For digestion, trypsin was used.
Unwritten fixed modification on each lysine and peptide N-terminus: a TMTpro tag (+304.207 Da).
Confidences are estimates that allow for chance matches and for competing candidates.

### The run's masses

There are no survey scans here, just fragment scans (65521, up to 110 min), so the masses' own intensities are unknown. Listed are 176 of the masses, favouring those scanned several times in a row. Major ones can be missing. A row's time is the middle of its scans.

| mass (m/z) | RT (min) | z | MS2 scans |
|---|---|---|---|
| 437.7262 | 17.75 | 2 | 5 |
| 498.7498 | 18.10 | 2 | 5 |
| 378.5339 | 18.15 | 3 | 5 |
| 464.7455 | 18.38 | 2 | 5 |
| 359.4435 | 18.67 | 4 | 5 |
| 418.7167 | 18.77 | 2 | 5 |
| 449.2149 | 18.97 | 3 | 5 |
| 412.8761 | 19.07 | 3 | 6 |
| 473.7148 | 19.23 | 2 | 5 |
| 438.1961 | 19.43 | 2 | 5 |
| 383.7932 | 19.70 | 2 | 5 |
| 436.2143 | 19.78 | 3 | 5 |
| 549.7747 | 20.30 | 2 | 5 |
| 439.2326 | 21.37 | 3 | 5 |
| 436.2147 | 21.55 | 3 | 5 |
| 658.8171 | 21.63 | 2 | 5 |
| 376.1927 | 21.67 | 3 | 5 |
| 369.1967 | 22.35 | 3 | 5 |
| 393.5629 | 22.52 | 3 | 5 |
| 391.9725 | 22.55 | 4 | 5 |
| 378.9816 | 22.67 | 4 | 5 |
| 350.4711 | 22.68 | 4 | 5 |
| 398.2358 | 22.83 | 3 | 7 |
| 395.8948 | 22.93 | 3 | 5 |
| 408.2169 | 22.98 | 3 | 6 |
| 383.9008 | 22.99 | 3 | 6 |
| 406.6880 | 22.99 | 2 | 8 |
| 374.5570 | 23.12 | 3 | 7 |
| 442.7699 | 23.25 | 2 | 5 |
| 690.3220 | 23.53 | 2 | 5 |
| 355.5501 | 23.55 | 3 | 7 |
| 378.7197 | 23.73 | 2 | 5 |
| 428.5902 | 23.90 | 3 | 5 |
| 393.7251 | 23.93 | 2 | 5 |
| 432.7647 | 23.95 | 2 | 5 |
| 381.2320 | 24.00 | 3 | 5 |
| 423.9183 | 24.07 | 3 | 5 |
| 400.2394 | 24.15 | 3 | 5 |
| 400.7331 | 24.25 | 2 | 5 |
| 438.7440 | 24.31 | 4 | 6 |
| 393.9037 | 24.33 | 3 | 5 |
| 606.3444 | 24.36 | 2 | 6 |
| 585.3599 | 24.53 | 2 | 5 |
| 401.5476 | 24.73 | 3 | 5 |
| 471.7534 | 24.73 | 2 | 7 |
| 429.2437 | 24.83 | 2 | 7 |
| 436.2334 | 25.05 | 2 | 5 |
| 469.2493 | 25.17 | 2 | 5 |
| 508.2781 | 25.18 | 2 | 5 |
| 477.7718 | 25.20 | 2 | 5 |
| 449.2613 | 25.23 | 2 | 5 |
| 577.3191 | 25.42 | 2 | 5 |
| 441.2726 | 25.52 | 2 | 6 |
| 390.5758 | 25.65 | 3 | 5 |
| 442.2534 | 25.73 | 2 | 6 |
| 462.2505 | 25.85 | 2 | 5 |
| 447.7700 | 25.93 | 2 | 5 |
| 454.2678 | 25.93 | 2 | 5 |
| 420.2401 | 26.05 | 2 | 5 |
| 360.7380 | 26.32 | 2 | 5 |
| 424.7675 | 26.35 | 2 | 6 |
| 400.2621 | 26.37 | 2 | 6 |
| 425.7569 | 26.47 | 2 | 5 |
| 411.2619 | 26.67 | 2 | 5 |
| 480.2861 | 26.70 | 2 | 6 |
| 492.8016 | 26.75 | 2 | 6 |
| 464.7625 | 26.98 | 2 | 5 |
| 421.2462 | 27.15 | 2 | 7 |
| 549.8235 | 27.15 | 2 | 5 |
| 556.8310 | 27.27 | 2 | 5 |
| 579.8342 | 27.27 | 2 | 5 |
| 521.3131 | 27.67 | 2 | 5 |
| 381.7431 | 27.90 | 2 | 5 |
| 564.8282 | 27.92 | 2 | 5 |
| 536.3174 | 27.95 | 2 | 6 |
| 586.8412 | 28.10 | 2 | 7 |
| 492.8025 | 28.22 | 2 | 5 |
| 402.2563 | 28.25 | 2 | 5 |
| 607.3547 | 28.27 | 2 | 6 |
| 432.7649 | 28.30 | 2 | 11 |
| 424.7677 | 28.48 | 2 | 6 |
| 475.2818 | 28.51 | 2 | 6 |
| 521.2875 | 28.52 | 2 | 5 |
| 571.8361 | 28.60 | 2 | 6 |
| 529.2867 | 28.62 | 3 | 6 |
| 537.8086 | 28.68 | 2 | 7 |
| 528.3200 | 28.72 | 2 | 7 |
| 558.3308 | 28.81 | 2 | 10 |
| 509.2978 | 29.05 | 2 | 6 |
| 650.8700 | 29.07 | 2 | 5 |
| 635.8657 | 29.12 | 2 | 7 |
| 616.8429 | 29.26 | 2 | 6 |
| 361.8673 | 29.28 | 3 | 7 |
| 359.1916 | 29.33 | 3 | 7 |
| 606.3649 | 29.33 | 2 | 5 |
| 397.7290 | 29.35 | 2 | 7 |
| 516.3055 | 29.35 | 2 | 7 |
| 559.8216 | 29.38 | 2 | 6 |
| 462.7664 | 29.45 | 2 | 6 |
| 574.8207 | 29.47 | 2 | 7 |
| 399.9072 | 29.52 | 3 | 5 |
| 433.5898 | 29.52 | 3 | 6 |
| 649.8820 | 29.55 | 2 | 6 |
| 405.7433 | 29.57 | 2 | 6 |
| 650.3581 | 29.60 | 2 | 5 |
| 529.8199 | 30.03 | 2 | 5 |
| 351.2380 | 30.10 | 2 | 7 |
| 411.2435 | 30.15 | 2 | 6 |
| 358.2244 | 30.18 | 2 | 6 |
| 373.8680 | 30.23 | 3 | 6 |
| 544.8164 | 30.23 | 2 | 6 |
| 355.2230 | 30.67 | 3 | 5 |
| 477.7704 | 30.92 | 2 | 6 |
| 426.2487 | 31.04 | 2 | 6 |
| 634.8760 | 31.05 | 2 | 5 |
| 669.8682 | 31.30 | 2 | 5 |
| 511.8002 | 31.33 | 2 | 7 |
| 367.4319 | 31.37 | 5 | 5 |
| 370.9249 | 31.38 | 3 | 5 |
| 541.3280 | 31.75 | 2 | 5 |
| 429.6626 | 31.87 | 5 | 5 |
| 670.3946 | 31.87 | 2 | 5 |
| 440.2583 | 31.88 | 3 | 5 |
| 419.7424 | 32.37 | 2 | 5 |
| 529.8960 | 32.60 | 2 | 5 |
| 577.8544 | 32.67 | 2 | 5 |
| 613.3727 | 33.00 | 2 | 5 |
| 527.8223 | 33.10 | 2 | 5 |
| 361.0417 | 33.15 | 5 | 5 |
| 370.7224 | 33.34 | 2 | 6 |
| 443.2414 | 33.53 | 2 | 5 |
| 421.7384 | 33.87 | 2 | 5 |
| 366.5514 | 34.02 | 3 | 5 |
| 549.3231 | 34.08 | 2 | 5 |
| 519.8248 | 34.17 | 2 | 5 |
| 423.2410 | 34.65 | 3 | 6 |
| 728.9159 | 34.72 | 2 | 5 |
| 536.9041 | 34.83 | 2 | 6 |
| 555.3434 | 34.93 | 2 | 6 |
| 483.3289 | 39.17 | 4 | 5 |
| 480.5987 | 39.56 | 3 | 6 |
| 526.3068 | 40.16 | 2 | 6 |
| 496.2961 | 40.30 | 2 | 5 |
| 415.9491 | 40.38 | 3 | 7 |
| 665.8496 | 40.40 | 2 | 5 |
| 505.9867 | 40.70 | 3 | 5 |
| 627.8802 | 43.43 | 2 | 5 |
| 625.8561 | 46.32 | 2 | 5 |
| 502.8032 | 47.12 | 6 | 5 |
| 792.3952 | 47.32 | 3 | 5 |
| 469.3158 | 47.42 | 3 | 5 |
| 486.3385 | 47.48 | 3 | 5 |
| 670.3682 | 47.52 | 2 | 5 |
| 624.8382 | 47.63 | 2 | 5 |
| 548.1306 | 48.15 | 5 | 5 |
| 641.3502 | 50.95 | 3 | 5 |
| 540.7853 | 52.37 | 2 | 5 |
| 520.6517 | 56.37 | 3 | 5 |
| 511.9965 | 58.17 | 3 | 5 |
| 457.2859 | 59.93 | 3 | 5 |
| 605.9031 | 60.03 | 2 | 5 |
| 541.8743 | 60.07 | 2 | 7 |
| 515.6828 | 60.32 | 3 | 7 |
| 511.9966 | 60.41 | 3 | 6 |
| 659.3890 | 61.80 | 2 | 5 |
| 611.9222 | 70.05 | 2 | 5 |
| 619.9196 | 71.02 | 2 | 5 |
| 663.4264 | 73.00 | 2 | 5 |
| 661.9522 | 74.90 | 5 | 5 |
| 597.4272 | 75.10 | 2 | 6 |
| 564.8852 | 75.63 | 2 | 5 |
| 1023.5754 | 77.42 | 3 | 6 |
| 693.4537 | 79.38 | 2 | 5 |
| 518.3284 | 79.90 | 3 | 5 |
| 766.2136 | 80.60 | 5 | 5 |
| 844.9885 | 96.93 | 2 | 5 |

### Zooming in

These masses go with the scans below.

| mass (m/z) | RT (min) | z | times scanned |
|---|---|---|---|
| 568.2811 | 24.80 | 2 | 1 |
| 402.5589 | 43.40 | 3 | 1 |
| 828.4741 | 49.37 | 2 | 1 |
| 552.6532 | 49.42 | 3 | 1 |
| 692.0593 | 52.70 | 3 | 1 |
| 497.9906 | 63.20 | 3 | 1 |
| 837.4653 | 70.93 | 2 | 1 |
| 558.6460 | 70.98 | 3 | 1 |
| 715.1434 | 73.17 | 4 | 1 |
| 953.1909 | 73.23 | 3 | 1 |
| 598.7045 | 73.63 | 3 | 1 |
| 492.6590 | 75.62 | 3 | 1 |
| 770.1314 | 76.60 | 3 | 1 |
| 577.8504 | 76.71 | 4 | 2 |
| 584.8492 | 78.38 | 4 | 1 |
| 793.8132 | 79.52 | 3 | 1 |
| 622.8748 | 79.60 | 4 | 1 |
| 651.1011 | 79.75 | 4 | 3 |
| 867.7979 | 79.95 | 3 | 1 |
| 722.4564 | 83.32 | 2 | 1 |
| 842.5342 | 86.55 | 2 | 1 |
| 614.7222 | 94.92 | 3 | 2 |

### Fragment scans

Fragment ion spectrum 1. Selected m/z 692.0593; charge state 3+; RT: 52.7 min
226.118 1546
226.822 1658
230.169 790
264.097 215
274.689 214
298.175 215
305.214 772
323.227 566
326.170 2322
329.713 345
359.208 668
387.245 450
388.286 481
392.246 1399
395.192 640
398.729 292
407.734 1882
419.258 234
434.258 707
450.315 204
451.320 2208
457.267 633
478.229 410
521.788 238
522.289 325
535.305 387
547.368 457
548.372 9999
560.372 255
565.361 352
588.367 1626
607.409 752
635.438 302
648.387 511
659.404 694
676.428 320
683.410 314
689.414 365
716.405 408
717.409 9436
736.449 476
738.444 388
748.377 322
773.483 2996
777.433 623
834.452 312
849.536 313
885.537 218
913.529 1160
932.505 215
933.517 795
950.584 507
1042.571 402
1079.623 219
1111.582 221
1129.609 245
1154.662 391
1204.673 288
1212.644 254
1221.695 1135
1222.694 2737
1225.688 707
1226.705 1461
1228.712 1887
Assignment: SPVEPVQ(+0.98)STAPQPK
Conf.: 0.99
Close rivals: none
Fragment annotation:
226.118 1546 internal PQ
226.822 1658 ?
230.169 790 ?
264.097 215 ?
274.689 214 y2²⁺
298.175 215 ?
305.214 772 whole tag
323.227 566 ?
326.170 2322 internal PVE
329.713 345 ?
359.208 668 ?
387.245 450 y4²⁺
388.286 481 ?
392.246 1399 b1
395.192 640 ?
398.729 292 ?
407.734 1882 ?
419.258 234 ?
434.258 707 ?
450.315 204 ?
451.320 2208 y1
457.267 633 ?
478.229 410 ?
521.788 238 ?
522.289 325 internal PVEPV
535.305 387 ?
547.368 457 ?
548.372 9999 y2
560.372 255 a3
565.361 352 ?
588.367 1626 b3
607.409 752 ?
635.438 302 ?
648.387 511 ?
659.404 694 y3-NH3
676.428 320 y3
683.410 314 ?
689.414 365 a4
716.405 408 ?
717.409 9436 b4
736.449 476 ?
738.444 388 ?
748.377 322 ?
773.483 2996 y4
777.433 623 ?
834.452 312 ?
849.536 313 ?
885.537 218 a6
913.529 1160 b6
932.505 215 ?
933.517 795 ?
950.584 507 ?
1042.571 402 b7
1079.623 219 ?
1111.582 221 ?
1129.609 245 b8
1154.662 391 ?
1204.673 288 ?
1212.644 254 b9-H2O
1221.695 1135 ?
1222.694 2737 ?
1225.688 707 ?
1226.705 1461 ?
1228.712 1887 ?

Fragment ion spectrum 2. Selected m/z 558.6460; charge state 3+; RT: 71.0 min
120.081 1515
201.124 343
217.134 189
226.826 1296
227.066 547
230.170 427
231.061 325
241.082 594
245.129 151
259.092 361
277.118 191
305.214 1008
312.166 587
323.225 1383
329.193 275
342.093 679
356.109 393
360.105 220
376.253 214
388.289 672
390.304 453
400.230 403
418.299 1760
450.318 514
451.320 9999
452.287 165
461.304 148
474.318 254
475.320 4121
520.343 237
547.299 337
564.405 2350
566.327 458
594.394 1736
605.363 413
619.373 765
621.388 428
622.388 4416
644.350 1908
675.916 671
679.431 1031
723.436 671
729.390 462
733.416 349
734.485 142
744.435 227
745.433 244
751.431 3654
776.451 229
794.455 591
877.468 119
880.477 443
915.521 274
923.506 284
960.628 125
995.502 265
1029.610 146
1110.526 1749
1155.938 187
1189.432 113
Assignment: LGFEEDDLK
Conf.: 0.99
Close rivals: none
Fragment annotation:
120.081 1515 immonium F
201.124 343 ?
217.134 189 ?
226.826 1296 ?
227.066 547 ?
230.170 427 ?
231.061 325 internal DD
241.082 594 internal EE-H2O
245.129 151 ?
259.092 361 internal EE
277.118 191 internal FE
305.214 1008 whole tag
312.166 587 ?
323.225 1383 ?
329.193 275 ?
342.093 679 internal EDD-H2O
356.109 393 ?
360.105 220 internal EDD
376.253 214 ?
388.289 672 ?
390.304 453 a1
400.230 403 ?
418.299 1760 b1
450.318 514 ?
451.320 9999 y1
452.287 165 ?
461.304 148 ?
474.318 254 ?
475.320 4121 b2
520.343 237 ?
547.299 337 ?
564.405 2350 y2
566.327 458 ?
594.394 1736 a3
605.363 413 ?
619.373 765 ?
621.388 428 ?
622.388 4416 b3
644.350 1908 ?
675.916 671 ?
679.431 1031 y3
723.436 671 a4
729.390 462 ?
733.416 349 b4-H2O
734.485 142 ?
744.435 227 ?
745.433 244 ?
751.431 3654 b4
776.451 229 y4-H2O
794.455 591 y4
877.468 119 ?
880.477 443 b5
915.521 274 ?
923.506 284 y5
960.628 125 ?
995.502 265 b6
1029.610 146 ?
1110.526 1749 b7
1155.938 187 ?
1189.432 113 ?

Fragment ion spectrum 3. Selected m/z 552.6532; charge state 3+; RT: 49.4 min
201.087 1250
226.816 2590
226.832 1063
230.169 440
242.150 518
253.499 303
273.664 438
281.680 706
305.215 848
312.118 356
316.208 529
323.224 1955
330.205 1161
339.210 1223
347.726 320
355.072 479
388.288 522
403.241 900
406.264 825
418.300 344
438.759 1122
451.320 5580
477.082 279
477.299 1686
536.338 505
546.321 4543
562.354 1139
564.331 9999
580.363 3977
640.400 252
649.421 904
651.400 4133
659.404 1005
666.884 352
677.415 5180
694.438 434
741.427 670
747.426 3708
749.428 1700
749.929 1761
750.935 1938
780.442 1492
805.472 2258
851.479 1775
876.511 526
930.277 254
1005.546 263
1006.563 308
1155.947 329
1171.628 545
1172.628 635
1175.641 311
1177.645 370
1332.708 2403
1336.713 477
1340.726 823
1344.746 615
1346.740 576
Assignment: TASLQAEAEK
Conf.: 0.99
Close rivals: none
Fragment annotation:
201.087 1250 internal AE
226.816 2590 ?
226.832 1063 ?
230.169 440 ?
242.150 518 internal LQ
253.499 303 ?
273.664 438 ?
281.680 706 y2-H2O²⁺
305.215 848 whole tag
312.118 356 ?
316.208 529 ?
323.224 1955 ?
330.205 1161 ?
339.210 1223 ?
347.726 320 ?
355.072 479 ?
388.288 522 ?
403.241 900 ?
406.264 825 b1
418.300 344 ?
438.759 1122 ?
451.320 5580 y1
477.082 279 ?
477.299 1686 b2
536.338 505 a3
546.321 4543 b3-H2O
562.354 1139 y2-H2O
564.331 9999 b3
580.363 3977 y2
640.400 252 ?
649.421 904 a4
651.400 4133 y3
659.404 1005 b4-H2O
666.884 352 ?
677.415 5180 b4
694.438 434 ?
741.427 670 ?
747.426 3708 ?
749.428 1700 ?
749.929 1761 ?
750.935 1938 ?
780.442 1492 y4
805.472 2258 b5
851.479 1775 y5
876.511 526 b6
930.277 254 ?
1005.546 263 b7
1006.563 308 ?
1155.947 329 ?
1171.628 545 ?
1172.628 635 ?
1175.641 311 ?
1177.645 370 ?
1332.708 2403 ?
1336.713 477 ?
1340.726 823 ?
1344.746 615 ?
1346.740 576 ?

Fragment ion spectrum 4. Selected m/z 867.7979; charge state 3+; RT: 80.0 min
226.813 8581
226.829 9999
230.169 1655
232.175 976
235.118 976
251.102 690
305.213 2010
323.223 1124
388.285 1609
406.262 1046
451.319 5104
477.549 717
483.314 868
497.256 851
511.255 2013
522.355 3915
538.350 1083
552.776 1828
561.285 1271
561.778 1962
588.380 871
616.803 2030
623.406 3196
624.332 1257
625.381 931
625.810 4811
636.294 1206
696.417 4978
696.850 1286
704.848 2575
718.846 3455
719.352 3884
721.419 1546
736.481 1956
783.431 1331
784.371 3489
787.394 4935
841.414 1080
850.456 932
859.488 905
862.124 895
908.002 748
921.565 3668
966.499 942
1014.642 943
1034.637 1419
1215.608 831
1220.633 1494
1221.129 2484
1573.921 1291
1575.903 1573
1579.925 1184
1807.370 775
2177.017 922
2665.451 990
Assignment: MTSYPHTQWMLGQLTAK
Conf.: 0.99
Close rivals: none
Fragment annotation:
226.813 8581 ?
226.829 9999 ?
230.169 1655 ?
232.175 976 ?
235.118 976 internal PH
251.102 690 internal SY
305.213 2010 whole tag
323.223 1124 ?
388.285 1609 ?
406.262 1046 ?
451.319 5104 y1
477.549 717 ?
483.314 868 ?
497.256 851 ?
511.255 2013 b6²⁺
522.355 3915 y2
538.350 1083 ?
552.776 1828 b7-H2O²⁺
561.285 1271 ?
561.778 1962 b7²⁺
588.380 871 ?
616.803 2030 b8-H2O²⁺
623.406 3196 y3
624.332 1257 b3
625.381 931 ?
625.810 4811 b8²⁺
636.294 1206 ?
696.417 4978 ?
696.850 1286 ?
704.848 2575 ?
718.846 3455 b9²⁺
719.352 3884 b9²⁺ iso1
721.419 1546 ?
736.481 1956 y4
783.431 1331 ?
784.371 3489 b10²⁺
787.394 4935 b4
841.414 1080 ?
850.456 932 y12-H2O²⁺
859.488 905 ?
862.124 895 precursor-NH3³⁺
908.002 748 y13²⁺
921.565 3668 y6
966.499 942 ?
1014.642 943 ?
1034.637 1419 y7
1215.608 831 ?
1220.633 1494 ?
1221.129 2484 ?
1573.921 1291 ?
1575.903 1573 ?
1579.925 1184 ?
1807.370 775 ?
2177.017 922 ?
2665.451 990 ?

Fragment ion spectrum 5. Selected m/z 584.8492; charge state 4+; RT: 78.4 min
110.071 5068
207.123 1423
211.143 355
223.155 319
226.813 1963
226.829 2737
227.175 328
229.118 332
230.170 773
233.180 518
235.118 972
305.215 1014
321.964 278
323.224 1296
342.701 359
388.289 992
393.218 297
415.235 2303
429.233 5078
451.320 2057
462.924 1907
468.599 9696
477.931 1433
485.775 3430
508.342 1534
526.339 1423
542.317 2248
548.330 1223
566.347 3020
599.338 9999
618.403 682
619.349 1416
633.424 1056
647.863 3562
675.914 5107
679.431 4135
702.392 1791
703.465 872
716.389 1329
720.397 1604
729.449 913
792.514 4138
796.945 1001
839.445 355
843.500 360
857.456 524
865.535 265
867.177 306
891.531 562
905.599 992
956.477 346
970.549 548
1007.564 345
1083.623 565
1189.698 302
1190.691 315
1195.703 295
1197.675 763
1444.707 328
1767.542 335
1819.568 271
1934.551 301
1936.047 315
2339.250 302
Assignment: WQTHLINPHIILS(+27.99)K
Conf.: 0.90
Close rivals: none
Fragment annotation:
110.071 5068 immonium H
207.123 1423 internal PH-CO
211.143 355 ?
223.155 319 ?
226.813 1963 ?
226.829 2737 ?
227.175 328 internal LI
229.118 332 internal LS(+27.99)
230.170 773 ?
233.180 518 ?
235.118 972 internal PH
305.215 1014 whole tag
321.964 278 ?
323.224 1296 ?
342.701 359 ?
388.289 992 ?
393.218 297 ?
415.235 2303 ?
429.233 5078 b4²⁺
451.320 2057 y1
462.924 1907 ?
468.599 9696 ?
477.931 1433 b9³⁺
485.775 3430 b5²⁺
508.342 1534 ?
526.339 1423 ?
542.317 2248 b6²⁺
548.330 1223 y2-H2O
566.347 3020 y2
599.338 9999 b7²⁺
618.403 682 ?
619.349 1416 b2
633.424 1056 ?
647.863 3562 b8²⁺
675.914 5107 ?
679.431 4135 y3
702.392 1791 b3-H2O
703.465 872 ?
716.389 1329 b9²⁺
720.397 1604 b3
729.449 913 ?
792.514 4138 y4
796.945 1001 ?
839.445 355 b4-H2O
843.500 360 ?
857.456 524 b4
865.535 265 ?
867.177 306 ?
891.531 562 ?
905.599 992 y5
956.477 346 ?
970.549 548 b5
1007.564 345 ?
1083.623 565 b6
1189.698 302 ?
1190.691 315 ?
1195.703 295 ?
1197.675 763 b7
1444.707 328 ?
1767.542 335 ?
1819.568 271 ?
1934.551 301 ?
1936.047 315 ?
2339.250 302 ?

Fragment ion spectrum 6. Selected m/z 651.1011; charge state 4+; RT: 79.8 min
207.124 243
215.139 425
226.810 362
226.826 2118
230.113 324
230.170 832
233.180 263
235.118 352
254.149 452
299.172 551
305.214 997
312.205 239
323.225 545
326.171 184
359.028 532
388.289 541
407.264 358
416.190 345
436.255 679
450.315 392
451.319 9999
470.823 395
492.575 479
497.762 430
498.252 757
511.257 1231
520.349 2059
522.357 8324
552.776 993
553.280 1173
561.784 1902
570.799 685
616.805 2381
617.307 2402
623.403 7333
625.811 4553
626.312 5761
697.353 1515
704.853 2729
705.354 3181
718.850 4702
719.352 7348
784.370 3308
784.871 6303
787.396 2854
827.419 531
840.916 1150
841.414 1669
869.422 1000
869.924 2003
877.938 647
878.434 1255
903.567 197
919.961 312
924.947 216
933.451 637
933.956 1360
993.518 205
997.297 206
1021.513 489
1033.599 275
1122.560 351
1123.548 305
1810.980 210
The same neutral mass as scan 4, in a different charge state and at about the same time. Shared peaks include scan 4's b6²⁺, b7²⁺, b8²⁺, b9²⁺, b10²⁺, y1, y2 and y3.
Assignment: MTSYPHTQWMLGQLTAK
Conf.: 0.99
Close rivals: none
Fragment annotation:
207.124 243 internal PH-CO
215.139 425 internal LT
226.810 362 ?
226.826 2118 ?
230.113 324 internal TQ
230.170 832 ?
233.180 263 ?
235.118 352 internal PH
254.149 452 ?
299.172 551 internal LGQ
305.214 997 whole tag
312.205 239 y3²⁺
323.225 545 ?
326.171 184 ?
359.028 532 ?
388.289 541 ?
407.264 358 ?
416.190 345 internal TQW
436.255 679 b1
450.315 392 ?
451.319 9999 y1
470.823 395 ?
492.575 479 ?
497.762 430 ?
498.252 757 ?
511.257 1231 b6²⁺
520.349 2059 ?
522.357 8324 y2
552.776 993 b7-H2O²⁺
553.280 1173 b7-H2O²⁺ iso1
561.784 1902 b7²⁺
570.799 685 ?
616.805 2381 b8-H2O²⁺
617.307 2402 b8-H2O²⁺ iso1
623.403 7333 y3
625.811 4553 b8²⁺
626.312 5761 b8²⁺ iso1
697.353 1515 ?
704.853 2729 ?
705.354 3181 ?
718.850 4702 b9²⁺
719.352 7348 b9²⁺ iso1
784.370 3308 b10²⁺
784.871 6303 ?
787.396 2854 b4
827.419 531 ?
840.916 1150 b11²⁺
841.414 1669 b11²⁺ iso1
869.422 1000 b12²⁺
869.924 2003 b12²⁺ iso1
877.938 647 ?
878.434 1255 ?
903.567 197 ?
919.961 312 ?
924.947 216 b13-NH3²⁺
933.451 637 b13²⁺
933.956 1360 b13²⁺ iso1
993.518 205 a6
997.297 206 ?
1021.513 489 b6
1033.599 275 ?
1122.560 351 b7
1123.548 305 ?
1810.980 210 ?

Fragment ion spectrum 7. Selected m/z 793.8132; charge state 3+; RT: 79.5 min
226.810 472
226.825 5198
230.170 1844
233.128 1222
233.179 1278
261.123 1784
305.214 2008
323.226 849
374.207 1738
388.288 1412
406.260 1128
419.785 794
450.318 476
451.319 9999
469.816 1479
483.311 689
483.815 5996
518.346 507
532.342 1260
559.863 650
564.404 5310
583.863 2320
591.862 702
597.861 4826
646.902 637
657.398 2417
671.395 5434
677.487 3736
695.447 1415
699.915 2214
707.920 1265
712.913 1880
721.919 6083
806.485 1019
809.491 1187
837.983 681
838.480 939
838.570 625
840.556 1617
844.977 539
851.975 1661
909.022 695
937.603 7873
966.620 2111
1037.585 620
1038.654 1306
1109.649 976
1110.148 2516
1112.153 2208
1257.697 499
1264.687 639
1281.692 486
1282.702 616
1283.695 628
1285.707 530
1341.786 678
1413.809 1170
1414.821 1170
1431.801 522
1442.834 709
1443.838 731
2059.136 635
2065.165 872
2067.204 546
Assignment: TKQPMFTPYLIK
Conf.: 0.99
Close rivals: none
Fragment annotation:
226.810 472 ?
226.825 5198 ?
230.170 1844 ?
233.128 1222 internal PY-CO
233.179 1278 ?
261.123 1784 internal PY
305.214 2008 whole tag
323.226 849 ?
374.207 1738 internal PYL
388.288 1412 ?
406.260 1128 b1
419.785 794 b2²⁺
450.318 476 ?
451.319 9999 y1
469.816 1479 ?
483.311 689 ?
483.815 5996 b3²⁺
518.346 507 ?
532.342 1260 b4²⁺
559.863 650 ?
564.404 5310 y2
583.863 2320 ?
591.862 702 ?
597.861 4826 b5²⁺
646.902 637 ?
657.398 2417 ?
671.395 5434 b6²⁺
677.487 3736 y3
695.447 1415 ?
699.915 2214 ?
707.920 1265 ?
712.913 1880 b7-H2O²⁺
721.919 6083 b7²⁺
806.485 1019 ?
809.491 1187 ?
837.983 681 ?
838.480 939 ?
838.570 625 b2
840.556 1617 y4
844.977 539 ?
851.975 1661 b9²⁺
909.022 695 ?
937.603 7873 y5
966.620 2111 b3
1037.585 620 ?
1038.654 1306 y6
1109.649 976 ?
1110.148 2516 ?
1112.153 2208 ?
1257.697 499 ?
1264.687 639 ?
1281.692 486 ?
1282.702 616 ?
1283.695 628 ?
1285.707 530 ?
1341.786 678 b6
1413.809 1170 y9
1414.821 1170 y9 iso1
1431.801 522 ?
1442.834 709 b7
1443.838 731 b7 iso1
2059.136 635 ?
2065.165 872 ?
2067.204 546 ?

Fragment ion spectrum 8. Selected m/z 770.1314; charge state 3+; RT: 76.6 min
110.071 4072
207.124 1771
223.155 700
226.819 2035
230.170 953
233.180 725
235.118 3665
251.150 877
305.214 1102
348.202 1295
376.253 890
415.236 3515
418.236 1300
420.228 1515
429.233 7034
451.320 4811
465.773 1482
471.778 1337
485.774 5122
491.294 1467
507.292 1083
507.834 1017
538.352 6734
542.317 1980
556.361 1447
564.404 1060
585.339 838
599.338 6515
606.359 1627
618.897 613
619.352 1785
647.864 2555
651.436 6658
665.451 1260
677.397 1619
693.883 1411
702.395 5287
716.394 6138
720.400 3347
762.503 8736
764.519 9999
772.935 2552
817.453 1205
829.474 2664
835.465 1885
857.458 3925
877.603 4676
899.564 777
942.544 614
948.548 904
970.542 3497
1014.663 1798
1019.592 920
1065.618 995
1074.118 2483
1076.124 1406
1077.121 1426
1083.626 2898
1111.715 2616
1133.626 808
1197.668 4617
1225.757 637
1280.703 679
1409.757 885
Compared with scan 5, the neutral mass is about 28.00 Da lighter. Shared peaks include scan 5's b5²⁺, b6, b6²⁺, b7, b7²⁺, b8²⁺, b9²⁺ and y1. Shifted by that mass: that scan's y2 to 538.35, y3 to 651.44, y4 to 764.52, y5 to 877.60.
Assignment: WQTHLINPHIILSK
Conf.: 0.99
Close rivals: none
Fragment annotation:
110.071 4072 immonium H
207.124 1771 internal PH-CO
223.155 700 internal HL-CO
226.819 2035 ?
230.170 953 ?
233.180 725 ?
235.118 3665 internal PH
251.150 877 internal HL
305.214 1102 whole tag
348.202 1295 internal PHI
376.253 890 ?
415.236 3515 ?
418.236 1300 ?
420.228 1515 b4-H2O²⁺
429.233 7034 b4²⁺
451.320 4811 y1
465.773 1482 ?
471.778 1337 ?
485.774 5122 b5²⁺
491.294 1467 b1
507.292 1083 ?
507.834 1017 y6²⁺
538.352 6734 y2
542.317 1980 b6²⁺
556.361 1447 y7²⁺
564.404 1060 ?
585.339 838 ?
599.338 6515 b7²⁺
606.359 1627 ?
618.897 613 ?
619.352 1785 b2
647.864 2555 b8²⁺
651.436 6658 y3
665.451 1260 ?
677.397 1619 ?
693.883 1411 ?
702.395 5287 b3-H2O
716.394 6138 b9²⁺
720.400 3347 b3
762.503 8736 ?
764.519 9999 y4
772.935 2552 b10²⁺
817.453 1205 ?
829.474 2664 b11²⁺
835.465 1885 ?
857.458 3925 b4
877.603 4676 y5
899.564 777 ?
942.544 614 a5
948.548 904 ?
970.542 3497 b5
1014.663 1798 y6
1019.592 920 ?
1065.618 995 b6-H2O
1074.118 2483 ?
1076.124 1406 ?
1077.121 1426 ?
1083.626 2898 b6
1111.715 2616 y7
1133.626 808 ?
1197.668 4617 b7
1225.757 637 y8
1280.703 679 ?
1409.757 885 ?
Looks chimeric with: AMVAGTLANFQHPTLK [z=3] - b2 507.29, y2 564.40, b3 606.36, y3 665.45, b4 677.40, y4 762.50, b6 835.47, y5 899.56, b7 948.55, b8 1019.59, b9 1133.63, b10 1280.70

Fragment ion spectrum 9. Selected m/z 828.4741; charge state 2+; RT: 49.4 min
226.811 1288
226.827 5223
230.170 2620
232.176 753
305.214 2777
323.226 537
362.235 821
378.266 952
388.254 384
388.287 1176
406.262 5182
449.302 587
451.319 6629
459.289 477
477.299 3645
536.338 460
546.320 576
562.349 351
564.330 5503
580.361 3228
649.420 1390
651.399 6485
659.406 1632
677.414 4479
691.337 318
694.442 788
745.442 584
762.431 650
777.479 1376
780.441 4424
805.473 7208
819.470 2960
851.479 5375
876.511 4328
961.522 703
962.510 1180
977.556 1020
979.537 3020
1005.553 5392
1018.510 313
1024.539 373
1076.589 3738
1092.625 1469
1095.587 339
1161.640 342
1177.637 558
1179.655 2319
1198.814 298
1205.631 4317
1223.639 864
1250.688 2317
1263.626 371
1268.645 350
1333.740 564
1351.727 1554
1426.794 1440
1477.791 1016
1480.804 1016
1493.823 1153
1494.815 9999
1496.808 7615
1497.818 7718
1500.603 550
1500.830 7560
Same neutral mass as scan 3, at another charge and at about the same time. Shared peaks include scan 3's b5, b6, b7, y1, y2, y3, y4 and y5.
Assignment: TASLQAEAEK
Conf.: 0.99
Close rivals: none
Fragment annotation:
226.811 1288 ?
226.827 5223 ?
230.170 2620 ?
232.176 753 ?
305.214 2777 whole tag
323.226 537 ?
362.235 821 ?
378.266 952 a1
388.254 384 ?
388.287 1176 ?
406.262 5182 b1
449.302 587 a2
451.319 6629 y1
459.289 477 b2-H2O
477.299 3645 b2
536.338 460 a3
546.320 576 b3-H2O
562.349 351 y2-H2O
564.330 5503 b3
580.361 3228 y2
649.420 1390 a4
651.399 6485 y3
659.406 1632 b4-H2O
677.414 4479 b4
691.337 318 ?
694.442 788 ?
745.442 584 ?
762.431 650 y4-H2O
777.479 1376 a5
780.441 4424 y4
805.473 7208 b5
819.470 2960 precursor-H2O²⁺
851.479 5375 y5
876.511 4328 b6
961.522 703 y6-H2O
962.510 1180 y6-NH3
977.556 1020 a7
979.537 3020 y6
1005.553 5392 b7
1018.510 313 ?
1024.539 373 ?
1076.589 3738 b8
1092.625 1469 y7
1095.587 339 ?
1161.640 342 y8-H2O
1177.637 558 a9
1179.655 2319 y8
1198.814 298 ?
1205.631 4317 b9
1223.639 864 ?
1250.688 2317 y9
1263.626 371 ?
1268.645 350 ?
1333.740 564 ?
1351.727 1554 ?
1426.794 1440 ?
1477.791 1016 ?
1480.804 1016 ?
1493.823 1153 ?
1494.815 9999 ?
1496.808 7615 ?
1497.818 7718 ?
1500.603 550 ?
1500.830 7560 ?

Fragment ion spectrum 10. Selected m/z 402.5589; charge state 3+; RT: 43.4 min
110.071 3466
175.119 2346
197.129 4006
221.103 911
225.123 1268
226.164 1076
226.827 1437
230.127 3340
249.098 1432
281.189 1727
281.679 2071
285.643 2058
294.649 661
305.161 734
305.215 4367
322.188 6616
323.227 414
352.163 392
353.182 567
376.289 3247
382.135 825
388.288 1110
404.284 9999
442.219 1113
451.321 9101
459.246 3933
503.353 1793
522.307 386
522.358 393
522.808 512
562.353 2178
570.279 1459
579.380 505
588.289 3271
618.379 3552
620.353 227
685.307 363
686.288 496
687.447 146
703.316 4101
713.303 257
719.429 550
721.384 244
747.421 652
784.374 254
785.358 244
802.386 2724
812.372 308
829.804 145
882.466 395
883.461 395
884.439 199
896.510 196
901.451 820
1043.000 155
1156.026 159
Assignment: VVDEHFR
Conf.: 0.99
Close rivals: none
Fragment annotation:
110.071 3466 immonium H
175.119 2346 y1
197.129 4006 ?
221.103 911 ?
225.123 1268 ?
226.164 1076 ?
226.827 1437 ?
230.127 3340 y3²⁺
249.098 1432 ?
281.189 1727 ?
281.679 2071 ?
285.643 2058 y4-H2O²⁺
294.649 661 y4²⁺
305.161 734 y2-NH3
305.215 4367 whole tag
322.188 6616 y2
323.227 414 ?
352.163 392 y5²⁺
353.182 567 ?
376.289 3247 a1
382.135 825 internal DEH
388.288 1110 ?
404.284 9999 b1
442.219 1113 y3-NH3
451.321 9101 ?
459.246 3933 y3
503.353 1793 b2
522.307 386 ?
522.358 393 ?
522.808 512 ?
562.353 2178 ?
570.279 1459 y4-H2O
579.380 505 ?
588.289 3271 y4
618.379 3552 b3
620.353 227 ?
685.307 363 y5-H2O
686.288 496 y5-NH3
687.447 146 ?
703.316 4101 y5
713.303 257 ?
719.429 550 a4
721.384 244 ?
747.421 652 b4
784.374 254 y6-H2O
785.358 244 y6-NH3
802.386 2724 y6
812.372 308 ?
829.804 145 ?
882.466 395 ?
883.461 395 ?
884.439 199 ?
896.510 196 ?
901.451 820 ?
1043.000 155 ?
1156.026 159 ?

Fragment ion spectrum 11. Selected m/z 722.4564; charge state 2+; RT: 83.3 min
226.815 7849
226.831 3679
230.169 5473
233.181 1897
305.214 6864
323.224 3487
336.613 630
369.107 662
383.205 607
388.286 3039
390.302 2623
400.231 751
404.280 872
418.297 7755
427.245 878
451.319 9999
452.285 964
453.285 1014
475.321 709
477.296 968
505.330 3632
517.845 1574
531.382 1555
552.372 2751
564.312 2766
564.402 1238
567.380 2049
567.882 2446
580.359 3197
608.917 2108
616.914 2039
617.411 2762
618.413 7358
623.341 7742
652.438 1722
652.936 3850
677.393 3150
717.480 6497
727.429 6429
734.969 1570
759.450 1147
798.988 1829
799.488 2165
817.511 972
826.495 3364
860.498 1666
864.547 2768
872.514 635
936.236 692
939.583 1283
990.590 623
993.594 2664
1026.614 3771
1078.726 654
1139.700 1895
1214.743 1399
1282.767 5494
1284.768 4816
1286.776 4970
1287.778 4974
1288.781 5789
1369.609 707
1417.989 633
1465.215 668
Assignment: LSLVFEK
Conf.: 0.99
Close rivals: none
Fragment annotation:
226.815 7849 ?
226.831 3679 ?
230.169 5473 ?
233.181 1897 ?
305.214 6864 whole tag
323.224 3487 ?
336.613 630 ?
369.107 662 ?
383.205 607 ?
388.286 3039 ?
390.302 2623 a1
400.231 751 ?
404.280 872 ?
418.297 7755 b1
427.245 878 ?
451.319 9999 y1
452.285 964 ?
453.285 1014 ?
475.321 709 ?
477.296 968 ?
505.330 3632 b2
517.845 1574 ?
531.382 1555 ?
552.372 2751 ?
564.312 2766 ?
564.402 1238 ?
567.380 2049 ?
567.882 2446 ?
580.359 3197 y2
608.917 2108 ?
616.914 2039 ?
617.411 2762 ?
618.413 7358 b3
623.341 7742 ?
652.438 1722 ?
652.936 3850 ?
677.393 3150 ?
717.480 6497 b4
727.429 6429 y3
734.969 1570 ?
759.450 1147 ?
798.988 1829 ?
799.488 2165 ?
817.511 972 ?
826.495 3364 y4
860.498 1666 ?
864.547 2768 b5
872.514 635 ?
936.236 692 ?
939.583 1283 y5
990.590 623 ?
993.594 2664 b6
1026.614 3771 y6
1078.726 654 ?
1139.700 1895 ?
1214.743 1399 ?
1282.767 5494 ?
1284.768 4816 ?
1286.776 4970 ?
1287.778 4974 ?
1288.781 5789 ?
1369.609 707 ?
1417.989 633 ?
1465.215 668 ?

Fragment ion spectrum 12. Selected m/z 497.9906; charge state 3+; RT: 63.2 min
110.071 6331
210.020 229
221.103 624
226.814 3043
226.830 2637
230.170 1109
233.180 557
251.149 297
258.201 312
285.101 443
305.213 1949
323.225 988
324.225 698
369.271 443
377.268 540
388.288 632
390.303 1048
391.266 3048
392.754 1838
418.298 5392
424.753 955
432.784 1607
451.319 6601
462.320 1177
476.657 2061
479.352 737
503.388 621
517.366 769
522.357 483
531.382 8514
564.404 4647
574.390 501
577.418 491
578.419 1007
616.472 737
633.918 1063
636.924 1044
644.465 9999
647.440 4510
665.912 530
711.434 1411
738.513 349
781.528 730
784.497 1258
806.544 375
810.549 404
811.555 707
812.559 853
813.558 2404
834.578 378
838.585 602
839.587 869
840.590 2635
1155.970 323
Assignment: LIIHM(+15.99)IK
Conf.: 0.99
Close rivals: none
Fragment annotation:
110.071 6331 immonium H
210.020 229 ?
221.103 624 ?
226.814 3043 ?
226.830 2637 ?
230.170 1109 ?
233.180 557 ?
251.149 297 internal IH
258.201 312 ?
285.101 443 internal HM(+15.99)
305.213 1949 whole tag
323.225 988 ?
324.225 698 ?
369.271 443 ?
377.268 540 ?
388.288 632 ?
390.303 1048 a1
391.266 3048 b4²⁺
392.754 1838 y4-CH4SO²⁺
418.298 5392 b1
424.753 955 y4²⁺
432.784 1607 ?
451.319 6601 y1
462.320 1177 ?
476.657 2061 precursor-CH4SO³⁺
479.352 737 ?
503.388 621 a2
517.366 769 ?
522.357 483 ?
531.382 8514 b2
564.404 4647 y2
574.390 501 ?
577.418 491 ?
578.419 1007 ?
616.472 737 a3
633.918 1063 ?
636.924 1044 ?
644.465 9999 b3
647.440 4510 y3-CH4SO
665.912 530 ?
711.434 1411 y3
738.513 349 ?
781.528 730 b4
784.497 1258 y4-CH4SO
806.544 375 ?
810.549 404 ?
811.555 707 ?
812.559 853 ?
813.558 2404 ?
834.578 378 ?
838.585 602 ?
839.587 869 ?
840.590 2635 ?
1155.970 323 ?

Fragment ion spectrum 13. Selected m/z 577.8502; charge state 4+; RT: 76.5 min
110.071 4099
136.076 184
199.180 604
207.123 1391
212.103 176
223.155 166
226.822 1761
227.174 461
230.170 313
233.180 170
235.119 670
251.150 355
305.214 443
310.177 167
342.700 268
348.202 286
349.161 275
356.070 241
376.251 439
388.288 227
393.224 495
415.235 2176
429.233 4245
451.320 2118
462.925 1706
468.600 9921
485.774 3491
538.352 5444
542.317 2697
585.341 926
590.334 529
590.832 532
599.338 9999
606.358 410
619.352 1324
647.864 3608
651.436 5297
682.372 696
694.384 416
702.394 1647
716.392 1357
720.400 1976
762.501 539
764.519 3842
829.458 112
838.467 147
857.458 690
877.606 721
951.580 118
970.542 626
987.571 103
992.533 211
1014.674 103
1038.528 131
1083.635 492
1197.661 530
The same neutral mass as scan 8, at another charge and at about the same time. Shared peaks include scan 8's b7²⁺, b8²⁺, b9²⁺, y1, y2, y3, y4 and y5.
Assignment: WQTHLINPHIILSK
Conf.: 0.99
Close rivals: none
Fragment annotation:
110.071 4099 immonium H
136.076 184 ?
199.180 604 internal LI-CO
207.123 1391 internal PH-CO
212.103 176 internal NP
223.155 166 internal HL-CO
226.822 1761 ?
227.174 461 internal LI
230.170 313 ?
233.180 170 ?
235.119 670 internal PH
251.150 355 internal HL
305.214 443 whole tag
310.177 167 ?
342.700 268 ?
348.202 286 internal PHI
349.161 275 internal NPH
356.070 241 ?
376.251 439 ?
388.288 227 ?
393.224 495 ?
415.235 2176 ?
429.233 4245 b4²⁺
451.320 2118 y1
462.925 1706 ?
468.600 9921 ?
485.774 3491 b5²⁺
538.352 5444 y2
542.317 2697 b6²⁺
585.341 926 ?
590.334 529 b7-H2O²⁺
590.832 532 b7-H2O²⁺ iso1
599.338 9999 b7²⁺
606.358 410 ?
619.352 1324 b2
647.864 3608 b8²⁺
651.436 5297 y3
682.372 696 ?
694.384 416 ?
702.394 1647 b3-H2O
716.392 1357 b9²⁺
720.400 1976 b3
762.501 539 ?
764.519 3842 y4
829.458 112 a4
838.467 147 ?
857.458 690 b4
877.606 721 y5
951.580 118 ?
970.542 626 b5
987.571 103 ?
992.533 211 ?
1014.674 103 ?
1038.528 131 ?
1083.635 492 b6
1197.661 530 b7

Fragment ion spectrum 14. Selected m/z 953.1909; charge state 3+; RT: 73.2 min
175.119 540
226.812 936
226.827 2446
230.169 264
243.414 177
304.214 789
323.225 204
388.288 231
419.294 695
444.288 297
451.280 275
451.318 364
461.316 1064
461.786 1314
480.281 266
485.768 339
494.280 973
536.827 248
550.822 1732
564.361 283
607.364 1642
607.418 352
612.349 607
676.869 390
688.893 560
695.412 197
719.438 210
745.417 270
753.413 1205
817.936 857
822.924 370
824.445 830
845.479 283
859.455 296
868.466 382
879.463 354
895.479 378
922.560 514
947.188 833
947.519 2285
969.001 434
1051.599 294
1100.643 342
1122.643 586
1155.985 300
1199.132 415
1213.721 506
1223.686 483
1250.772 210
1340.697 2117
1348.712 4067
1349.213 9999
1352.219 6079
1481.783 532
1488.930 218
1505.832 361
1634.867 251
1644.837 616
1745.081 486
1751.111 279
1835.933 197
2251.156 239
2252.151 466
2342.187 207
Assignment: RPASEAALLYEETAESVEKR
Conf.: 0.99
Close rivals: none
Fragment annotation:
175.119 540 y1
226.812 936 ?
226.827 2446 ?
230.169 264 ?
243.414 177 ?
304.214 789 y2²⁺
323.225 204 ?
388.288 231 ?
419.294 695 ?
444.288 297 ?
451.280 275 ?
451.318 364 ?
461.316 1064 b1
461.786 1314 y5²⁺
480.281 266 ?
485.768 339 b7-NH3²⁺
494.280 973 b7²⁺
536.827 248 ?
550.822 1732 b8²⁺
564.361 283 ?
607.364 1642 b9²⁺
607.418 352 y2
612.349 607 y8²⁺
676.869 390 y9²⁺
688.893 560 b10²⁺
695.412 197 ?
719.438 210 y3-NH3
745.417 270 ?
753.413 1205 b11²⁺
817.936 857 b12²⁺
822.924 370 y11²⁺
824.445 830 ?
845.479 283 b5
859.455 296 b13-H2O²⁺
868.466 382 b13²⁺
879.463 354 y12²⁺
895.479 378 ?
922.560 514 y5
947.188 833 precursor-H2O³⁺
947.519 2285 precursor-NH3³⁺
969.001 434 ?
1051.599 294 y6
1100.643 342 b8
1122.643 586 y7
1155.985 300 ?
1199.132 415 y19²⁺
1213.721 506 b9
1223.686 483 y8
1250.772 210 ?
1340.697 2117 ?
1348.712 4067 ?
1349.213 9999 ?
1352.219 6079 ?
1481.783 532 y10
1488.930 218 ?
1505.832 361 b11
1634.867 251 b12
1644.837 616 y11
1745.081 486 ?
1751.111 279 ?
1835.933 197 ?
2251.156 239 b18
2252.151 466 b18 iso1
2342.187 207 ?

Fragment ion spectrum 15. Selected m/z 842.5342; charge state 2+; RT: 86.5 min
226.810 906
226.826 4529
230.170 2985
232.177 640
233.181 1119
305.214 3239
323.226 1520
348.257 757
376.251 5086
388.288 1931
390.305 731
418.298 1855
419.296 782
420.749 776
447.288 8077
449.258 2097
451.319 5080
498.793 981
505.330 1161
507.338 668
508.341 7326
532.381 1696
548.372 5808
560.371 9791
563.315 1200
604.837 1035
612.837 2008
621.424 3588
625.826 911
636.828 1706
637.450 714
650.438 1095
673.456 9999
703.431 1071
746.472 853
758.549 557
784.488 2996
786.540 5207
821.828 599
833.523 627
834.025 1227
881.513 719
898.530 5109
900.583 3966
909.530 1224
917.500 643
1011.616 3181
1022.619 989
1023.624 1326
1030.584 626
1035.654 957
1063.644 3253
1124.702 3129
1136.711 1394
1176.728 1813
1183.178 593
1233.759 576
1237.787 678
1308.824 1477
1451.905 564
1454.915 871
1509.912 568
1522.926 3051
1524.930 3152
Assignment: AAILINYLGK
Conf.: 0.99
Close rivals: none
Fragment annotation:
226.810 906 ?
226.826 4529 ?
230.170 2985 ?
232.177 640 ?
233.181 1119 ?
305.214 3239 whole tag
323.226 1520 ?
348.257 757 a1
376.251 5086 b1
388.288 1931 ?
390.305 731 ?
418.298 1855 ?
419.296 782 a2
420.749 776 ?
447.288 8077 b2
449.258 2097 ?
451.319 5080 y1
498.793 981 ?
505.330 1161 ?
507.338 668 ?
508.341 7326 y2
532.381 1696 a3
548.372 5808 ?
560.371 9791 b3
563.315 1200 ?
604.837 1035 ?
612.837 2008 ?
621.424 3588 y3
625.826 911 ?
636.828 1706 ?
637.450 714 ?
650.438 1095 ?
673.456 9999 b4
703.431 1071 ?
746.472 853 ?
758.549 557 a5
784.488 2996 y4
786.540 5207 b5
821.828 599 ?
833.523 627 precursor-H2O²⁺
834.025 1227 precursor-NH3²⁺
881.513 719 ?
898.530 5109 y5
900.583 3966 b6
909.530 1224 ?
917.500 643 ?
1011.616 3181 y6
1022.619 989 ?
1023.624 1326 ?
1030.584 626 ?
1035.654 957 a7
1063.644 3253 b7
1124.702 3129 y7
1136.711 1394 ?
1176.728 1813 b8
1183.178 593 ?
1233.759 576 b9
1237.787 678 y8
1308.824 1477 y9
1451.905 564 ?
1454.915 871 ?
1509.912 568 ?
1522.926 3051 ?
1524.930 3152 ?

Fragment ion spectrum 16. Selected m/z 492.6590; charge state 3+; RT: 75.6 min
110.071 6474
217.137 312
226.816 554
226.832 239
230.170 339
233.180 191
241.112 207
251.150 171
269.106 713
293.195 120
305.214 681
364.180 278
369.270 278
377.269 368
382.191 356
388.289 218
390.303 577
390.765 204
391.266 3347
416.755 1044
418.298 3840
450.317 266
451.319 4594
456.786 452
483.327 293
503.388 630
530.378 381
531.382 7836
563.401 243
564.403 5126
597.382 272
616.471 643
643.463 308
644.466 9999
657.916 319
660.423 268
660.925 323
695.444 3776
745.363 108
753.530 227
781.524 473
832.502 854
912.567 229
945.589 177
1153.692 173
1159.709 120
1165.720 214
Relative to scan 12, the neutral mass is about 15.99 Da lighter. The peaks in common include that scan's b1, b2, b3, b4, b4²⁺, y1 and y2. Moved by the same mass, divided by the ion's charge: that scan's y3 to 695.44, y4²⁺ to 416.76.
Assignment: LIIHMIK
Conf.: 0.99
Close rivals: none
Fragment annotation:
110.071 6474 immonium H
217.137 312 ?
226.816 554 ?
226.832 239 ?
230.170 339 ?
233.180 191 ?
241.112 207 internal HM-CO
251.150 171 internal IH
269.106 713 internal HM
293.195 120 ?
305.214 681 whole tag
364.180 278 ?
369.270 278 ?
377.269 368 ?
382.191 356 internal IHM
388.289 218 ?
390.303 577 a1
390.765 204 ?
391.266 3347 b4²⁺
416.755 1044 y4²⁺
418.298 3840 b1
450.317 266 ?
451.319 4594 y1
456.786 452 b5²⁺
483.327 293 ?
503.388 630 a2
530.378 381 ?
531.382 7836 b2
563.401 243 ?
564.403 5126 y2
597.382 272 ?
616.471 643 a3
643.463 308 ?
644.466 9999 b3
657.916 319 ?
660.423 268 ?
660.925 323 ?
695.444 3776 y3
745.363 108 ?
753.530 227 a4
781.524 473 b4
832.502 854 y4
912.567 229 b5
945.589 177 y5
1153.692 173 ?
1159.709 120 ?
1165.720 214 ?

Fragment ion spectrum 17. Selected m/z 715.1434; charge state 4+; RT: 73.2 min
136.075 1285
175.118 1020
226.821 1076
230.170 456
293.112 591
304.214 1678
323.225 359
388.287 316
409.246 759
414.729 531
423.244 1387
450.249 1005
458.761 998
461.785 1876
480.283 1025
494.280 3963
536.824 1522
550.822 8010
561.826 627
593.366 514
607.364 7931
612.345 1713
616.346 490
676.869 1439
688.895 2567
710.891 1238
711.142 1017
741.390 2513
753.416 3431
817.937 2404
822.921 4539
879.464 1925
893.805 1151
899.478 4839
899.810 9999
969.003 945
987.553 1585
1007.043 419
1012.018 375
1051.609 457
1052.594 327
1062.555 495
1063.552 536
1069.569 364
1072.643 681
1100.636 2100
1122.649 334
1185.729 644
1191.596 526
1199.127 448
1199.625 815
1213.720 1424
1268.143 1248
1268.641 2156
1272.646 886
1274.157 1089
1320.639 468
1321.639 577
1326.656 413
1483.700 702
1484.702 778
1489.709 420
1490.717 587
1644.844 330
Same neutral mass as scan 14, at another charge and at about the same time. The peaks in common include that scan's y6, y7, y8²⁺, y9²⁺, y11, y11²⁺, y12²⁺ and y19²⁺.
Assignment: RPASEAALLYEETAESVEKR
Conf.: 0.99
Close rivals: none
Fragment annotation:
136.075 1285 immonium Y
175.118 1020 y1
226.821 1076 ?
230.170 456 ?
293.112 591 internal YE
304.214 1678 y2²⁺
323.225 359 ?
388.287 316 ?
409.246 759 ?
414.729 531 b5-NH3²⁺
423.244 1387 b5²⁺
450.249 1005 b6-NH3²⁺
458.761 998 b6²⁺
461.785 1876 y5²⁺
480.283 1025 ?
494.280 3963 b7²⁺
536.824 1522 ?
550.822 8010 b8²⁺
561.826 627 y7²⁺
593.366 514 ?
607.364 7931 b9²⁺
612.345 1713 y8²⁺
616.346 490 ?
676.869 1439 y9²⁺
688.895 2567 b10²⁺
710.891 1238 precursor-NH3⁴⁺
711.142 1017 precursor-NH3⁴⁺ iso1
741.390 2513 y10²⁺
753.416 3431 b11²⁺
817.937 2404 b12²⁺
822.921 4539 y11²⁺
879.464 1925 y12²⁺
893.805 1151 ?
899.478 4839 ?
899.810 9999 ?
969.003 945 ?
987.553 1585 b7
1007.043 419 y15²⁺
1012.018 375 b16²⁺
1051.609 457 y6
1052.594 327 ?
1062.555 495 y16-H2O²⁺
1063.552 536 ?
1069.569 364 ?
1072.643 681 a8
1100.636 2100 b8
1122.649 334 y7
1185.729 644 a9
1191.596 526 ?
1199.127 448 y19²⁺
1199.625 815 y19²⁺ iso1
1213.720 1424 b9
1268.143 1248 ?
1268.641 2156 ?
1272.646 886 ?
1274.157 1089 ?
1320.639 468 ?
1321.639 577 ?
1326.656 413 ?
1483.700 702 ?
1484.702 778 ?
1489.709 420 ?
1490.717 587 ?
1644.844 330 y11

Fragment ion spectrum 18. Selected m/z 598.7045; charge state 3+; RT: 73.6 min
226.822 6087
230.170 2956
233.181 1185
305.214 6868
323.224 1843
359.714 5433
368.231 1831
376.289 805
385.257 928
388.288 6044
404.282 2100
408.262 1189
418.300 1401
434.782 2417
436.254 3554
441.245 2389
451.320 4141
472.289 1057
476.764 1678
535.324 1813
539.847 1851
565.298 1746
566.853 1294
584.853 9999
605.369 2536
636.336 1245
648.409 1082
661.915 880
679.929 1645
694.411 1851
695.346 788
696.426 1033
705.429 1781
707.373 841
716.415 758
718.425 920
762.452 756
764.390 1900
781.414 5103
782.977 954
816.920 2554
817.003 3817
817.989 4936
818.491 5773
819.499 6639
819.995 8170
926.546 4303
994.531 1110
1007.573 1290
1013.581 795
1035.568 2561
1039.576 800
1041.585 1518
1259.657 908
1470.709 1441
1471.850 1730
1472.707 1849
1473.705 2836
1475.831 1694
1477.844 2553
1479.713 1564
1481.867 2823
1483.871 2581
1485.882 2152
Assignment: MKPLMISPIR
Conf.: 0.99
Close rivals: none
Fragment annotation:
226.822 6087 ?
230.170 2956 ?
233.181 1185 ?
305.214 6868 whole tag
323.224 1843 ?
359.714 5433 ?
368.231 1831 y3-NH3
376.289 805 ?
385.257 928 y3
388.288 6044 ?
404.282 2100 ?
408.262 1189 a1
418.300 1401 ?
434.782 2417 b2²⁺
436.254 3554 b1
441.245 2389 ?
451.320 4141 ?
472.289 1057 y4
476.764 1678 ?
535.324 1813 ?
539.847 1851 b4²⁺
565.298 1746 ?
566.853 1294 ?
584.853 9999 ?
605.369 2536 b5²⁺
636.336 1245 ?
648.409 1082 ?
661.915 880 b6²⁺
679.929 1645 y9²⁺
694.411 1851 ?
695.346 788 ?
696.426 1033 b7-H2O²⁺
705.429 1781 b7²⁺
707.373 841 ?
716.415 758 y6
718.425 920 ?
762.452 756 ?
764.390 1900 ?
781.414 5103 ?
782.977 954 ?
816.920 2554 ?
817.003 3817 ?
817.989 4936 ?
818.491 5773 ?
819.499 6639 ?
819.995 8170 ?
926.546 4303 y8
994.531 1110 ?
1007.573 1290 ?
1013.581 795 ?
1035.568 2561 ?
1039.576 800 ?
1041.585 1518 ?
1259.657 908 ?
1470.709 1441 ?
1471.850 1730 ?
1472.707 1849 ?
1473.705 2836 ?
1475.831 1694 ?
1477.844 2553 ?
1479.713 1564 ?
1481.867 2823 ?
1483.871 2581 ?
1485.882 2152 ?

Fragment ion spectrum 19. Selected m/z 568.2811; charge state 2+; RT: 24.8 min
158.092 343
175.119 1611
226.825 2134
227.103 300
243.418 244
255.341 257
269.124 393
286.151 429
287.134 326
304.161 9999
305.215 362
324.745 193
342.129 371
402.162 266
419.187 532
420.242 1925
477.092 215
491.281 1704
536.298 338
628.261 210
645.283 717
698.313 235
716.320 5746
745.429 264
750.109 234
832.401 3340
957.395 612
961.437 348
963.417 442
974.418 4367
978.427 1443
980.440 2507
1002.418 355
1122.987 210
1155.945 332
Assignment: DAPEDER
Conf.: 0.95
Close rivals: none
Fragment annotation:
158.092 343 y1-NH3
175.119 1611 y1
226.825 2134 ?
227.103 300 internal PE
243.418 244 ?
255.341 257 ?
269.124 393 ?
286.151 429 y2-H2O
287.134 326 y2-NH3
304.161 9999 y2
305.215 362 whole tag
324.745 193 ?
342.129 371 internal PED
402.162 266 y3-NH3
419.187 532 y3
420.242 1925 b1
477.092 215 ?
491.281 1704 b2
536.298 338 ?
628.261 210 y5-NH3
645.283 717 y5
698.313 235 y6-H2O
716.320 5746 y6
745.429 264 ?
750.109 234 ?
832.401 3340 b5
957.395 612 ?
961.437 348 b6
963.417 442 ?
974.418 4367 ?
978.427 1443 ?
980.440 2507 ?
1002.418 355 ?
1122.987 210 ?
1155.945 332 ?

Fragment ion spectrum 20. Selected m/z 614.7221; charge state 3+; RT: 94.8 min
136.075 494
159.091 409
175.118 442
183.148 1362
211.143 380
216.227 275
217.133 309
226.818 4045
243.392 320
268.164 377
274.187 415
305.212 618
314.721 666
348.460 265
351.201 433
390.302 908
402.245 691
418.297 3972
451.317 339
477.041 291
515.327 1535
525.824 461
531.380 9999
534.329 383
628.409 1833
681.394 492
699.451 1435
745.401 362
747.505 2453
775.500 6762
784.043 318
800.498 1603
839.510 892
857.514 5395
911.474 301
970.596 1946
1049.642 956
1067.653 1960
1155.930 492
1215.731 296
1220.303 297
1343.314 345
Assignment: ILPFPLGTALIQVR
Conf.: 0.99
Close rivals: none
Fragment annotation:
136.075 494 ?
159.091 409 ?
175.118 442 y1
183.148 1362 internal LP-CO
211.143 380 internal LP
216.227 275 ?
217.133 309 ?
226.818 4045 ?
243.392 320 ?
268.164 377 internal PLG
274.187 415 y2
305.212 618 whole tag
314.721 666 ?
348.460 265 ?
351.201 433 ?
390.302 908 a1
402.245 691 y3
418.297 3972 b1
451.317 339 ?
477.041 291 ?
515.327 1535 y4
525.824 461 y10-NH3²⁺
531.380 9999 b2
534.329 383 y10²⁺
628.409 1833 y5
681.394 492 ?
699.451 1435 y6
745.401 362 ?
747.505 2453 a4
775.500 6762 b4
784.043 318 ?
800.498 1603 y7
839.510 892 y8-H2O
857.514 5395 y8
911.474 301 ?
970.596 1946 y9
1049.642 956 y10-H2O
1067.653 1960 y10
1155.930 492 ?
1215.731 296 ?
1220.303 297 ?
1343.314 345 ?

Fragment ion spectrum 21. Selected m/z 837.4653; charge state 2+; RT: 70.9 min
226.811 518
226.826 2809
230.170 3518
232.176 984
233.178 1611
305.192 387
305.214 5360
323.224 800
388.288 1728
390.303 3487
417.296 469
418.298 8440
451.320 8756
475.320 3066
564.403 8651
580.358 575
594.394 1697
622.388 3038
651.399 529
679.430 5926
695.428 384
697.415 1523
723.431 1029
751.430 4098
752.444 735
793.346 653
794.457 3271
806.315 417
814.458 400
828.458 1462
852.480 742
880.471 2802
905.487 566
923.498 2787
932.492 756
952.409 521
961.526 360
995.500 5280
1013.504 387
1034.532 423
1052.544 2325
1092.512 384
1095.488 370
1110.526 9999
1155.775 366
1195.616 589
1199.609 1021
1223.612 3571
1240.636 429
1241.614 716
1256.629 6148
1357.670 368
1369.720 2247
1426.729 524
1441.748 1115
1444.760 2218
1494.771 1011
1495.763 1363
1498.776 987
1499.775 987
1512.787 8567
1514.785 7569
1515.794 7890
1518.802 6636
Same neutral mass as scan 2, in a different charge state and at about the same time. The peaks in common include scan 2's b5, b6, b7, y1, y2, y3, y4 and y5.
Assignment: LGFEEDDLK
Conf.: 0.99
Close rivals: none
Fragment annotation:
226.811 518 ?
226.826 2809 ?
230.170 3518 ?
232.176 984 ?
233.178 1611 ?
305.192 387 ?
305.214 5360 whole tag
323.224 800 ?
388.288 1728 ?
390.303 3487 a1
417.296 469 ?
418.298 8440 b1
451.320 8756 y1
475.320 3066 b2
564.403 8651 y2
580.358 575 ?
594.394 1697 a3
622.388 3038 b3
651.399 529 ?
679.430 5926 y3
695.428 384 ?
697.415 1523 ?
723.431 1029 a4
751.430 4098 b4
752.444 735 ?
793.346 653 ?
794.457 3271 y4
806.315 417 ?
814.458 400 ?
828.458 1462 precursor-H2O²⁺
852.480 742 a5
880.471 2802 b5
905.487 566 y5-H2O
923.498 2787 y5
932.492 756 ?
952.409 521 ?
961.526 360 ?
995.500 5280 b6
1013.504 387 ?
1034.532 423 y6-H2O
1052.544 2325 y6
1092.512 384 b7-H2O
1095.488 370 ?
1110.526 9999 b7
1155.775 366 ?
1195.616 589 a8
1199.609 1021 y7
1223.612 3571 b8
1240.636 429 ?
1241.614 716 ?
1256.629 6148 y8
1357.670 368 ?
1369.720 2247 ?
1426.729 524 ?
1441.748 1115 ?
1444.760 2218 ?
1494.771 1011 ?
1495.763 1363 ?
1498.776 987 ?
1499.775 987 ?
1512.787 8567 ?
1514.785 7569 ?
1515.794 7890 ?
1518.802 6636 ?

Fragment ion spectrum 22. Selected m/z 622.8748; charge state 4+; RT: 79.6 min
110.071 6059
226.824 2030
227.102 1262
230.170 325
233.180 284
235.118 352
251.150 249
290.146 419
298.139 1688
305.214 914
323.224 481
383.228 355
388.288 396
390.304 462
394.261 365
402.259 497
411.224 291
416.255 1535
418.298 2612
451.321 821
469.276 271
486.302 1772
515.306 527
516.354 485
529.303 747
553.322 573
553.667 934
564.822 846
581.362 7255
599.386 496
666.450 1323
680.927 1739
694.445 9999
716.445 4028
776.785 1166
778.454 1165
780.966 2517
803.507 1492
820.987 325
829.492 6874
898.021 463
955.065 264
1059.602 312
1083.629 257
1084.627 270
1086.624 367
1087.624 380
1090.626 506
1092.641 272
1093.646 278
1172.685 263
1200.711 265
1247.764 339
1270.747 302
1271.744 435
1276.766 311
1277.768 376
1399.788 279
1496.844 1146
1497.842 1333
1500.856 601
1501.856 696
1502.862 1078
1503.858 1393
Assignment: LYLHPEALSEKLPTLR
Conf.: 0.99
Close rivals: none
Fragment annotation:
110.071 6059 immonium H
226.824 2030 ?
227.102 1262 internal PE
230.170 325 ?
233.180 284 ?
235.118 352 internal HP
251.150 249 internal LH
290.146 419 ?
298.139 1688 internal PEA
305.214 914 whole tag
323.224 481 ?
383.228 355 ?
388.288 396 ?
390.304 462 a1
394.261 365 ?
402.259 497 ?
411.224 291 internal PEAL
416.255 1535 b4²⁺
418.298 2612 b1
451.321 821 ?
469.276 271 y4-NH3
486.302 1772 y4
515.306 527 ?
516.354 485 ?
529.303 747 b6²⁺
553.322 573 ?
553.667 934 ?
564.822 846 b7²⁺
581.362 7255 b2
599.386 496 y5
666.450 1323 a3
680.927 1739 y9²⁺
694.445 9999 b3
716.445 4028 y10²⁺
776.785 1166 ?
778.454 1165 ?
780.966 2517 y11²⁺
803.507 1492 ?
820.987 325 y12-NH3²⁺
829.492 6874 y12²⁺
898.021 463 y13²⁺
955.065 264 ?
1059.602 312 ?
1083.629 257 ?
1084.627 270 ?
1086.624 367 ?
1087.624 380 ?
1090.626 506 ?
1092.641 272 ?
1093.646 278 ?
1172.685 263 ?
1200.711 265 ?
1247.764 339 y8
1270.747 302 ?
1271.744 435 ?
1276.766 311 ?
1277.768 376 ?
1399.788 279 ?
1496.844 1146 ?
1497.842 1333 ?
1500.856 601 ?
1501.856 696 ?
1502.862 1078 ?
1503.858 1393 ?

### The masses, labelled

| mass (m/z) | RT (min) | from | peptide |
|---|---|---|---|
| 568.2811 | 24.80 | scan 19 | DAPEDER |
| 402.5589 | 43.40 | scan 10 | VVDEHFR |
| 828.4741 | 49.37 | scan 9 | TASLQAEAEK |
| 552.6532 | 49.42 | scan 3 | TASLQAEAEK |
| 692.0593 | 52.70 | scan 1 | SPVEPVQ(+0.98)STAPQPK |
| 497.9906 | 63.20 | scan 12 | LIIHM(+15.99)IK |
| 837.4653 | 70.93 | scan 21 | LGFEEDDLK |
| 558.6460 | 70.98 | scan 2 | LGFEEDDLK |
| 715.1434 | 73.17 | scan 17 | RPASEAALLYEETAESVEKR |
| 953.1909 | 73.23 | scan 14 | RPASEAALLYEETAESVEKR |
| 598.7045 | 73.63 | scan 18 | MKPLMISPIR |
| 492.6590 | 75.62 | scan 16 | LIIHMIK |
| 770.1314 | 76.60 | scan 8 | WQTHLINPHIILSK |
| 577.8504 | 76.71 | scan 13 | WQTHLINPHIILSK |
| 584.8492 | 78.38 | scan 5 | WQTHLINPHIILS(+27.99)K |
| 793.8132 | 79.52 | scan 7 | TKQPMFTPYLIK |
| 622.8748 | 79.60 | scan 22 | LYLHPEALSEKLPTLR |
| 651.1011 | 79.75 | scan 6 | MTSYPHTQWMLGQLTAK |
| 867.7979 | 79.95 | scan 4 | MTSYPHTQWMLGQLTAK |
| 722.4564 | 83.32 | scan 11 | LSLVFEK |
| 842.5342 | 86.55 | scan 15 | AAILINYLGK |
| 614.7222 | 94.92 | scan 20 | ILPFPLGTALIQVR |